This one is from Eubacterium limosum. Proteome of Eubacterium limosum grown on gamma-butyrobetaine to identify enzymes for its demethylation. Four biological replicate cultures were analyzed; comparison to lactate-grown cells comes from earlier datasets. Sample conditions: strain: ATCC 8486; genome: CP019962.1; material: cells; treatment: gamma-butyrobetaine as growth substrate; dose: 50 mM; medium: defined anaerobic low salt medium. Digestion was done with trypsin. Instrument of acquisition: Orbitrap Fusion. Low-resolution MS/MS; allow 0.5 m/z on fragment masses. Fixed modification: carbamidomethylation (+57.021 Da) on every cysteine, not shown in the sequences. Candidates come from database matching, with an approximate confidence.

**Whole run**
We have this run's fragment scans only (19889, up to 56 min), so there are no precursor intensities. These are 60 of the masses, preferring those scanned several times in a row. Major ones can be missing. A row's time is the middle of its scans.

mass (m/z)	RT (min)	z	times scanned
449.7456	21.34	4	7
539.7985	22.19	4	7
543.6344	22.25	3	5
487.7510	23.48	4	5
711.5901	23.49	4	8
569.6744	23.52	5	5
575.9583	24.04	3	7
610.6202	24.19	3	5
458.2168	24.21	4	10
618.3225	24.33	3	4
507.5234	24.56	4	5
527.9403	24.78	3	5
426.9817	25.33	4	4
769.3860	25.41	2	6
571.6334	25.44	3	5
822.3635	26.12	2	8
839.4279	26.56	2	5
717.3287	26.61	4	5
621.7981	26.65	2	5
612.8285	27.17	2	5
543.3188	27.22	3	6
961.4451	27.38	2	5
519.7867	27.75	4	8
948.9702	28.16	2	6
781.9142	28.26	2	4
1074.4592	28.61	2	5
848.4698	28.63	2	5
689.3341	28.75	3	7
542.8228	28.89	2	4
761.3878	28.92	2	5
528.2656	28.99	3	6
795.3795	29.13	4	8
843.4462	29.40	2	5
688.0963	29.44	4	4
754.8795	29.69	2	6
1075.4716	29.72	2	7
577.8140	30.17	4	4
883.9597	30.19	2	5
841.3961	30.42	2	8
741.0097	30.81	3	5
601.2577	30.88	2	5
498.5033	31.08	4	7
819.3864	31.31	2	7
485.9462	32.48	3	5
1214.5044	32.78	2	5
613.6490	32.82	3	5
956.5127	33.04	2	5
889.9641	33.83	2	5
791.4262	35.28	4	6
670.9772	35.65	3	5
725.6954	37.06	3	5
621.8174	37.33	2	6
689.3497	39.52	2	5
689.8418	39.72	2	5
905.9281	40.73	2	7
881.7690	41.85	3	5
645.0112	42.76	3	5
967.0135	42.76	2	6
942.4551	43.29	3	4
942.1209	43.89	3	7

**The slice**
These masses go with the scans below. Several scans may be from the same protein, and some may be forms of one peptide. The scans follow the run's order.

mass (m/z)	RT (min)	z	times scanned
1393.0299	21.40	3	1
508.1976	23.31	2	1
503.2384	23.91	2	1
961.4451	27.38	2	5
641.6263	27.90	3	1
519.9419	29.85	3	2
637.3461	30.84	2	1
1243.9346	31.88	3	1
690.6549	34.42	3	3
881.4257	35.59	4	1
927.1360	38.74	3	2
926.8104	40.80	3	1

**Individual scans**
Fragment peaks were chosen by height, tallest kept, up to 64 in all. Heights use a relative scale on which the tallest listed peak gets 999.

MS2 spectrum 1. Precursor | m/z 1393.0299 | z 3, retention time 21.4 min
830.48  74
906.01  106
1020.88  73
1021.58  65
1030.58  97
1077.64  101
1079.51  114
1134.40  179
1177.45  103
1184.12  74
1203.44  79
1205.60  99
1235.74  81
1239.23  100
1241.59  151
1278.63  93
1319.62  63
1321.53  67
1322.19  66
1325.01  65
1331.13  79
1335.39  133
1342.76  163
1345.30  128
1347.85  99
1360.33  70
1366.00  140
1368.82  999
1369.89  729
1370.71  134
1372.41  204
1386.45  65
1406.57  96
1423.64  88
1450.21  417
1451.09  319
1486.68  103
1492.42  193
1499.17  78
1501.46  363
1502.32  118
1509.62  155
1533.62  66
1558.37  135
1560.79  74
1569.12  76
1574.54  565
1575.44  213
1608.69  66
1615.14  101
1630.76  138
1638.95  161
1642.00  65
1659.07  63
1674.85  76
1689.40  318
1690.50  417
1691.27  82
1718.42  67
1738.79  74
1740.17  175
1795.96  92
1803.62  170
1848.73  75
Fragment ions:
ion	m/z
y8	830.48
y11 +PDY	1205.60
y12 +N	1319.62
y15 +VAA	1560.79
y20^2	1077.64
y21^2 +I	1134.40
y25^2	1368.82
y26^2 +Y	1450.21
y28^2 +FT	1574.54
y29^2 +E	1638.95
y30^2 +T	1689.40
y31^2 +V	1738.79
y32^2 +E	1803.62
b9	1030.58
b10 +F	1177.45
b11 +T	1278.63
b26^2	1486.68
b12-18	1423.64
Call: TLDEIEVTEFTYPLCVIDVHNQVAANPDYALSIADIK
Estimated confidence: 90%
Other contenders: none found
From: Cyclase (B2M23_16995, A0AAC9QWL1)

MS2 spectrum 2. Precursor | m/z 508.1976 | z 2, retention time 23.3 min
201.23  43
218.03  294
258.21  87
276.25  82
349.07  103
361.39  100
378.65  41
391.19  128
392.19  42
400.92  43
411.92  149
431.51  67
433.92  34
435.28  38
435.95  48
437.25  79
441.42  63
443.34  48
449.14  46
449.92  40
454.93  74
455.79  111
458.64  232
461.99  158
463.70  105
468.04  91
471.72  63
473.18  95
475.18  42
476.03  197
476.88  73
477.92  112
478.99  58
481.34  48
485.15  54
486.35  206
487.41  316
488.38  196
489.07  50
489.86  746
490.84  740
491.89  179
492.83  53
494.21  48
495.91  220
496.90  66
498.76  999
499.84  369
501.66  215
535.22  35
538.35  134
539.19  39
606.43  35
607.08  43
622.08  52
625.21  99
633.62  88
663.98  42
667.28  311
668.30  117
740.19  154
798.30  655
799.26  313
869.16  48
Fragment ions:
ion	m/z
y2 +EK	276.25
y3 +D	391.19
y4 +F	538.35
y5 +E	667.28
y6 +M	798.30
b2 +GC	218.03
b3 +M	349.07
b5 +EF	625.21
b6 +D	740.19
b7 +E	869.16
y2-18	258.21
b5-18	607.08
parent-18^2	498.76
y3 13C	392.19
y4 13C	539.19
y5 13C	668.30
y6 13C	799.26
Call: GCMEFDEK
Estimated confidence: 99%
Other contenders: none found
From: Cyclase (B2M23_16995, A0AAC9QWL1)

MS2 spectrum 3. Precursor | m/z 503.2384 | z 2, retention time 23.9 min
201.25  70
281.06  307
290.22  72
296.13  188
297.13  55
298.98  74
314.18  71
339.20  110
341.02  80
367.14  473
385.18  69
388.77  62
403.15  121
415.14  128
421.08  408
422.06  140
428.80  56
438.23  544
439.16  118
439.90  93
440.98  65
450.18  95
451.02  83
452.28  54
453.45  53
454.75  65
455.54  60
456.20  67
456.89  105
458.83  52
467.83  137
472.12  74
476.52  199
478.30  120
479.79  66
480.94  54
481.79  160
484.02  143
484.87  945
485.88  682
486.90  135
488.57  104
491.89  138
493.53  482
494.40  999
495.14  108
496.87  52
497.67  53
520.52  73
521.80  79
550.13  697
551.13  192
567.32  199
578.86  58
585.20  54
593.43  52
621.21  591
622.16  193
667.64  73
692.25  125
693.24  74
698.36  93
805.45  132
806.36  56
Fragment ions:
ion	m/z
y2 +DR	290.22
y3 +M	421.08
y4 +E	550.13
y5 +A	621.21
y6 +A	692.25
y7 +L	805.45
b3 +EAL	314.18
b4 +A	385.18
b5 +A	456.20
b6 +E	585.20
b3-18	296.13
b4-18	367.14
b5-18	438.23
b6-18	567.32
b7-18	698.36
y3-18 or y7^2	403.15
parent-18^2	494.40
y3 13C	422.06
b5-18 13C	439.16
y4 13C	551.13
y5 13C	622.16
y6 13C	693.24
y7 13C	806.36
Call: EALAAEMDR
Estimated confidence: 99%
Other contenders: none found
From: Ferredoxin (B2M23_01975, A0AAC9W1U9)

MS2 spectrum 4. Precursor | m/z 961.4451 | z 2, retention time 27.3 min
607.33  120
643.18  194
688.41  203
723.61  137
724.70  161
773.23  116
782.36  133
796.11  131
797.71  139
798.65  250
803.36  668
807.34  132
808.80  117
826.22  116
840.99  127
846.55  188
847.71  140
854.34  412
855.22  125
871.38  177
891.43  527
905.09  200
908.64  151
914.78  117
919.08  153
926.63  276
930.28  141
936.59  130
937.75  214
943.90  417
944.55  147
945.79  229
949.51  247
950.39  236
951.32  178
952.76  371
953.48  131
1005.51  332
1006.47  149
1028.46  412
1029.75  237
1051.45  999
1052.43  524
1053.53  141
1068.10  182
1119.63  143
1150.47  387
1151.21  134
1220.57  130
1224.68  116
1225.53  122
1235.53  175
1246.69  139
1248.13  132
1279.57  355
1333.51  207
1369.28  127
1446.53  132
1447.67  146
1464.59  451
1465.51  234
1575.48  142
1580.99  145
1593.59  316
Fragment ions:
ion	m/z
y6	688.41
y7 +D	803.36
y8 +F	950.39
y9 +T	1051.45
y10 +V	1150.47
y11 +E	1279.57
y13 +GQ	1464.59
b6	643.18
b8 +EV	871.38
b10 +TF	1119.63
y15^2 or b8-17	854.34
b13-18 or y13-18	1446.53
y14 or b14	1593.59
parent-18^2	952.76
y8 13C	951.32
y9 13C	1052.43
y13 13C	1465.51
Call: TLNEGQEVTFDTEEGPR
Estimated confidence: 99%
Other contenders: none found
From: Cold-shock protein (B2M23_10720, A0AAC9QUR8)

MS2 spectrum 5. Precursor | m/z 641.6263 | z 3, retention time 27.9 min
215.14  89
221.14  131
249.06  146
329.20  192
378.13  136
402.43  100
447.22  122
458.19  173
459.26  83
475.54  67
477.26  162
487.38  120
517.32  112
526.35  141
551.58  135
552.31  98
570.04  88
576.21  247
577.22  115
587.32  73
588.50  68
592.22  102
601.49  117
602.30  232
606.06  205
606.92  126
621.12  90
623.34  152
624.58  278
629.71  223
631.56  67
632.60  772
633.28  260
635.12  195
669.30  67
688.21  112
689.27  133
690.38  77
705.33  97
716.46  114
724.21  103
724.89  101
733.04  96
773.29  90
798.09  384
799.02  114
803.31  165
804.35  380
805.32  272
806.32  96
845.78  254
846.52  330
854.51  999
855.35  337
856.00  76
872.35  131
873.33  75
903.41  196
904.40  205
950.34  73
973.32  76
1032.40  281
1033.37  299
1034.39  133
Relative to scan 4, this peptide measures about 0.98 Da heavier. The peaks in common include scan 4's y6, y7 and y8.
Fragment ions:
ion	m/z
y3 +GPR	329.20
y4 +E	458.19
y5 +E	587.32
y6 +T	688.21
y7 +D	803.31
y8 +F	950.34
y8^2	475.54
y9^2 +T	526.35
y10^2 +V	576.21
y13^2 +GQE	733.04
b2 +TL	215.14
b7	773.29
b8 +V	872.35
b9 +T	973.32
b9^2	487.38
b12^2 +FDT	669.30
b14^2 +EE	798.09
y15^2 or b8-18	854.51
b8 13C	873.33
Call: TLN(deam)EGQEVTFDTEEGPR
Estimated confidence: 95%
Other contenders: none found
From: Cold-shock protein (B2M23_10720, A0AAC9QUR8)

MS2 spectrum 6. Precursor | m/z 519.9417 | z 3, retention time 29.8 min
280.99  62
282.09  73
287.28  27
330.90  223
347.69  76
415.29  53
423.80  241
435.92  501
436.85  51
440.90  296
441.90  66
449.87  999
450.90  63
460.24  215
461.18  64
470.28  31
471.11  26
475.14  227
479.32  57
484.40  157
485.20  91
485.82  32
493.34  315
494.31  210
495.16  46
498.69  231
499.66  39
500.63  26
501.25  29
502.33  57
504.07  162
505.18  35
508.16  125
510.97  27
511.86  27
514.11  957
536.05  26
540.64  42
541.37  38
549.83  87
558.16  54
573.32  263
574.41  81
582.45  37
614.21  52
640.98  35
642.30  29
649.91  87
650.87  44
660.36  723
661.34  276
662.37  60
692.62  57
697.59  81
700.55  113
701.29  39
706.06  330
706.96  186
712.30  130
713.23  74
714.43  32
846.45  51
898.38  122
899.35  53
Fragment ions:
ion	m/z
y4	460.24
y5 +L	573.32
y6 +S	660.36
y6^2	330.90
y7 +W	846.45
y7^2	423.80
y10^2 +YPG	582.45
y12^2 +VH	700.55
b5	558.16
b7 +PG	712.30
b8 +W	898.38
b8^2	449.87
b9^2 +S	493.34
b10^2 +L	549.83
b11^2 +E	614.21
b12^2 +A	649.91
b13^2 +I	706.06
b8-18^2	440.90
b9-18^2	484.40
parent-18^3	514.11
y4 13C	461.18
y5 13C	574.41
y6 13C	661.34
b7 13C	713.23
b8 13C	899.35
Call: GTVHYPGWSLEAIK
Estimated confidence: 99%
Other contenders: none found
From: Cyclase (B2M23_16995, A0AAC9QWL1)

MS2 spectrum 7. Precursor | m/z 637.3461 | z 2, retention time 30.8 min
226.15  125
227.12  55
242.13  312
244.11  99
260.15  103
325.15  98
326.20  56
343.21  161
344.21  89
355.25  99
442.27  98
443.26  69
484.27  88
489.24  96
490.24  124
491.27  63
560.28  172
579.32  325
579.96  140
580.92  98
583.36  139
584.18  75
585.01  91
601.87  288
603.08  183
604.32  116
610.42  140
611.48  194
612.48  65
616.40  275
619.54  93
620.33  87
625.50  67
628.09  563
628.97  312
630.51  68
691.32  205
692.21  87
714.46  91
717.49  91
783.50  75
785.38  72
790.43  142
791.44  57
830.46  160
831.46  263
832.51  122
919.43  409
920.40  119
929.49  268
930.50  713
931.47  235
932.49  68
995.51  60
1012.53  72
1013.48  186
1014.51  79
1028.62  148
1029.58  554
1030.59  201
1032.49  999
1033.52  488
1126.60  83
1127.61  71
Fragment ions:
ion	m/z
y4	489.24
y5 +A	560.28
y6 +M	691.32
y7 +V	790.43
y8 +E	919.43
y9 +I	1032.49
b2 +IQ	242.13
b3 +I	355.25
b4 +E	484.27
b5 +V	583.36
b6 +M	714.46
b7 +A	785.38
b9 +NL	1012.53
b10 +D	1127.61
y2-18	244.11
b9-17	995.51
parent-18^2	628.09
y6 13C	692.21
y7 13C	791.44
y8 13C	920.40
y9 13C	1033.52
Call: IQIEVMANLDK
Estimated confidence: 99%
Other contenders: none found
From: Cyclase (B2M23_16995, A0AAC9QWL1)

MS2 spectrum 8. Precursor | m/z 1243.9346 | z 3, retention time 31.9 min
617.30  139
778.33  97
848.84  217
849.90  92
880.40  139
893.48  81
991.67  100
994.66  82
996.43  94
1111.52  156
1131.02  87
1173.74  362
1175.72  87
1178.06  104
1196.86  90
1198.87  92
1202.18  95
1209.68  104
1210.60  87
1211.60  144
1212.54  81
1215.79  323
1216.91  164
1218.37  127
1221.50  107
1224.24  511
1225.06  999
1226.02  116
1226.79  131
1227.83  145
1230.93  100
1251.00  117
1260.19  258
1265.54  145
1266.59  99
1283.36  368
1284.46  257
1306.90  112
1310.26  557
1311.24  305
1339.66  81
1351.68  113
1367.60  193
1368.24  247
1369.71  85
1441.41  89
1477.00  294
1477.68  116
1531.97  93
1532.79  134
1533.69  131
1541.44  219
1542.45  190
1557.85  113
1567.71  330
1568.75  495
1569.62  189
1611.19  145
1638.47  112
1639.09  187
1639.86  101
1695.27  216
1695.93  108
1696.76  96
Fragment ions:
ion	m/z
y5	617.30
y7 +YI	893.48
y8 +T	994.66
y11 +ESE	1339.66
y13 +PM	1567.71
y14 +K	1695.93
y20^2	1175.72
y21^2 +P	1224.24
y23^2 +TA	1310.26
y24^2 +D	1367.60
y25^2 +F	1441.41
y26^2 +A	1477.00
y27^2 +E	1541.44
y29^2 +GH	1638.47
y30^2 +I	1695.27
b8	778.33
b10 +AF	996.43
b11 +D	1111.52
b13 +TA	1283.36
b15 +PP	1477.68
b22^2	1131.02
b13-18	1265.54
b13 13C	1284.46
y14 13C	1696.76
Call: NVGAIGHEAFDTAPPALEEDKPMESETYILSQNR
Estimated confidence: 99%
Other contenders: none found
From: Cyclase (B2M23_16995, A0AAC9QWL1)

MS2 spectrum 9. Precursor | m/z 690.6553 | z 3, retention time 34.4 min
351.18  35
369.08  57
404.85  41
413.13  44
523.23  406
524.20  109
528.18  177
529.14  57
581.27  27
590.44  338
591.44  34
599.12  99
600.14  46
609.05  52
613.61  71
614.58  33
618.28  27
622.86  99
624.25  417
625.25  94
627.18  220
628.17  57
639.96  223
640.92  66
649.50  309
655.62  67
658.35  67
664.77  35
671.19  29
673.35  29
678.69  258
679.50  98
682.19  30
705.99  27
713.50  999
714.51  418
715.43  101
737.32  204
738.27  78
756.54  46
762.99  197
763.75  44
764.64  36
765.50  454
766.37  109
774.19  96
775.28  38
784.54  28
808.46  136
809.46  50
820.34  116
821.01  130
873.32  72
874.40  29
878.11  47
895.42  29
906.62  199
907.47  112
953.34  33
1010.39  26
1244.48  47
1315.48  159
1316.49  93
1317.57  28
Fragment ions:
ion	m/z
y3 +GFK	351.18
y5 +GD	523.23
y6 +T	624.25
y7 +I	737.32
y8 +A	808.46
y8^2	404.85
y9 +S	895.42
y11^2 +HF	590.44
y12^2 +V	639.96
y13^2 +F	713.50
y14^2 +V	762.99
y15^2 +D	820.34
y16^2 +D	878.11
y17^2 +G	906.62
b4-18	413.13
b5-18	528.18
b6-18	627.18
b8-18	873.32
b9-18	1010.39
b11-18	1244.48
b11-18^2	622.86
b12-18	1315.48
b14-18^2	765.50
b7-18 or b14^2	774.19
y5 13C	524.20
b5-18 13C	529.14
y6 13C	625.25
b6-18 13C	628.17
y7 13C	738.27
y8 13C	809.46
b8-18 13C	874.40
b12-18 13C	1316.49
Call: EEGDDVFVHFSAITGDGFK
Estimated confidence: 99%
Other contenders: none found
From: Cold-shock protein (B2M23_10720, A0AAC9QUR8)

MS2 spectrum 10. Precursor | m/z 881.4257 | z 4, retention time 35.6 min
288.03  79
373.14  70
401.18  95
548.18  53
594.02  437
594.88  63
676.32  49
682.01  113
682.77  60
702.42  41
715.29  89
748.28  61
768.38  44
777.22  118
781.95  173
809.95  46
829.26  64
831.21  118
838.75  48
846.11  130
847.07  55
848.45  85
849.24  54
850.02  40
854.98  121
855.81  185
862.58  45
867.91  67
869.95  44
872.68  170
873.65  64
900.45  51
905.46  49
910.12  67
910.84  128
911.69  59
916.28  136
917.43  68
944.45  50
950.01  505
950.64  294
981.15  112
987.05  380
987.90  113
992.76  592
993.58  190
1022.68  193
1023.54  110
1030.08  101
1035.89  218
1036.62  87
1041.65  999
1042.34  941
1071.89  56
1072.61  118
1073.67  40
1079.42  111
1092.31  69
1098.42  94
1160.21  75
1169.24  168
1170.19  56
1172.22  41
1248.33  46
Fragment ions:
ion	m/z
y6	768.38
y10^2	594.02
y15^2	848.45
y19^3	715.29
y21^2 +TV	1172.22
y21^3	781.95
y24^3 +QQF	916.28
y25^3 +T	950.01
y26^3 +Q	992.76
y27^3 +F	1041.65
y28^3 +I	1079.42
b3 +N(deam)GD	288.03
b4 +I	401.18
b5 +F	548.18
b6 +Q	676.32
b7 +T	777.22
b21^2	1169.24
a4	373.14
y18^3 or b12-18^2	682.01
y18^2 or b27^3	1022.68
Call: N(deam)GDIFQTQQFTVVGQYGTHVDAPIHFYPEGR
Estimated confidence: 95%
Other contenders: none found
From: Cyclase (B2M23_16995, A0AAC9QWL1)

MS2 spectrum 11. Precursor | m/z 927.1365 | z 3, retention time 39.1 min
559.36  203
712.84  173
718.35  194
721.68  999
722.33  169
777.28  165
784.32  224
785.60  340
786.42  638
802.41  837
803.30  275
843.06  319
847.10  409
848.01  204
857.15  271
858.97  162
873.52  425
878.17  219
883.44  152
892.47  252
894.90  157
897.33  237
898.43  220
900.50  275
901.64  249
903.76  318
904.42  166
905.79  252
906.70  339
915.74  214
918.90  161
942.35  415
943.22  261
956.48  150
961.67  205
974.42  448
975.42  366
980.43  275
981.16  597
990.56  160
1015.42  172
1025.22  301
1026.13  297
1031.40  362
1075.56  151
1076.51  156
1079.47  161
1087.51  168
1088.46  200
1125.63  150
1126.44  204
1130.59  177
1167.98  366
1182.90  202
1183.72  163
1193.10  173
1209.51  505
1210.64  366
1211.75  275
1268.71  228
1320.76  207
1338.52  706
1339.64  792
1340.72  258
Fragment ions:
ion	m/z
y5	559.36
y7 +N(deam)Q	802.41
y8 +A	873.52
y9 +T	974.42
y10 +I	1087.51
y13^2 +PAW	721.68
y14^2 +E	785.60
y16^2 +AL	878.17
y17^2 +Q	942.35
b7	784.32
b8 +I	897.33
b11 +QAL	1209.51
b12 +E	1338.52
b13^2 +P	718.35
b15^2 +AW	847.10
b16^2 +I	903.76
b21^2	1167.98
y9-18	956.48
b10-17	1079.47
y7 13C	803.30
b11 13C	1210.64
Call: ITYGDYAIQALEPAWITAN(deam)QIEAAR
Estimated confidence: 70%
Other contenders: ITYGDYAIQALEPAWITANQ(deam)IEAAR (prob. 15%)
Too few site-determining ions to place the modification firmly.
From: Large ribosomal subunit protein uL16 (rplP, A0A0U3E602)

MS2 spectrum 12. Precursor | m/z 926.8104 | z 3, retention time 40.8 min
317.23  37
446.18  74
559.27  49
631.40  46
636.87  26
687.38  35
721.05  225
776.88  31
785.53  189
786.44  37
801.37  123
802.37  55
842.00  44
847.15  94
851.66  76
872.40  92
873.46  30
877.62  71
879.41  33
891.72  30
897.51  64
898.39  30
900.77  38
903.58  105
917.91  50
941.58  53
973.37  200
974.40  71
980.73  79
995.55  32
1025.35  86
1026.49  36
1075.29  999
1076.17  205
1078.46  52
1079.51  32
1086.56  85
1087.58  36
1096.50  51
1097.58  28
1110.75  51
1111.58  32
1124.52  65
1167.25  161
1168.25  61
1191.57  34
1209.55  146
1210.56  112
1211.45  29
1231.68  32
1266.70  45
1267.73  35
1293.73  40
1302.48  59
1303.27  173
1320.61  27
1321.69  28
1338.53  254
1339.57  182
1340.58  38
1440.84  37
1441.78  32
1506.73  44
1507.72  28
Fragment ions:
ion	m/z
y3 +AAR	317.23
y4 +E	446.18
y5 +I	559.27
y6 +Q	687.38
y7 +N	801.37
y8 +A	872.40
y9 +T	973.37
y10 +I	1086.56
y11^2 +W	636.87
y13 +PA	1440.84
y13^2	721.05
y14^2 +E	785.53
y15^2 +L	842.00
y16^2 +A	877.62
y17^2 +Q	941.58
b8	897.51
b9 +Q	1025.35
b10 +A	1096.50
b11 +L	1209.55
b12 +E	1338.53
b14 +PA	1506.73
b15^2 +W	847.15
b16^2 +I	903.58
b21^2	1167.25
b22^2 +E	1231.68
b8-18	879.41
b10-18	1078.46
b11-18	1191.57
b12-18	1320.61
b24-18^2	1293.73
y7 13C	802.37
y8 13C	873.46
b8 13C	898.39
y9 13C	974.40
b9 13C	1026.49
y10 13C	1087.58
b10 13C	1097.58
b11 13C	1210.56
b12 13C	1339.57
y13 13C	1441.78
b14 13C	1507.72
Call: ITYGDYAIQALEPAWITANQIEAAR
Estimated confidence: 99%
Other contenders: none found
From: Large ribosomal subunit protein uL16 (rplP, A0A0U3E602)

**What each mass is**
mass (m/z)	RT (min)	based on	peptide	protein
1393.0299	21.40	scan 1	TLDEIEVTEFTYPLCVIDVHNQVAANPDYALSIADIK	Cyclase (A0AAC9QWL1)
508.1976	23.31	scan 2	GCMEFDEK	Cyclase (A0AAC9QWL1)
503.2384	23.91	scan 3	EALAAEMDR	Ferredoxin (A0AAC9W1U9)
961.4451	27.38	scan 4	TLNEGQEVTFDTEEGPR	Cold-shock protein (A0AAC9QUR8)
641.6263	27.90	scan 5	TLN(deam)EGQEVTFDTEEGPR	Cold-shock protein (A0AAC9QUR8)
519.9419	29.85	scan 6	GTVHYPGWSLEAIK	Cyclase (A0AAC9QWL1)
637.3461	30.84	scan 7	IQIEVMANLDK	Cyclase (A0AAC9QWL1)
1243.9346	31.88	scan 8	NVGAIGHEAFDTAPPALEEDKPMESETYILSQNR	Cyclase (A0AAC9QWL1)
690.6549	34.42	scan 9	EEGDDVFVHFSAITGDGFK	Cold-shock protein (A0AAC9QUR8)
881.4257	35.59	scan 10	N(deam)GDIFQTQQFTVVGQYGTHVDAPIHFYPEGR	Cyclase (A0AAC9QWL1)
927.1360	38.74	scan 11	ITYGDYAIQALEPAWITAN(deam)QIEAAR (site uncertain)	rplP
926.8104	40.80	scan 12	ITYGDYAIQALEPAWITANQIEAAR	rplP

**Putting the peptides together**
- Scans 1, 2, 6, 7, 8 and 10: 6 peptides of Cyclase (B2M23_16995, A0AAC9QWL1). These scans cover residues 50-117, 147-168 and 175-219 of its 250 residues.
- Scans 4, 5 and 9: 2 peptides of Cold-shock protein (B2M23_10720, A0AAC9QUR8). These scans cover residues 21-56 of its 66 residues.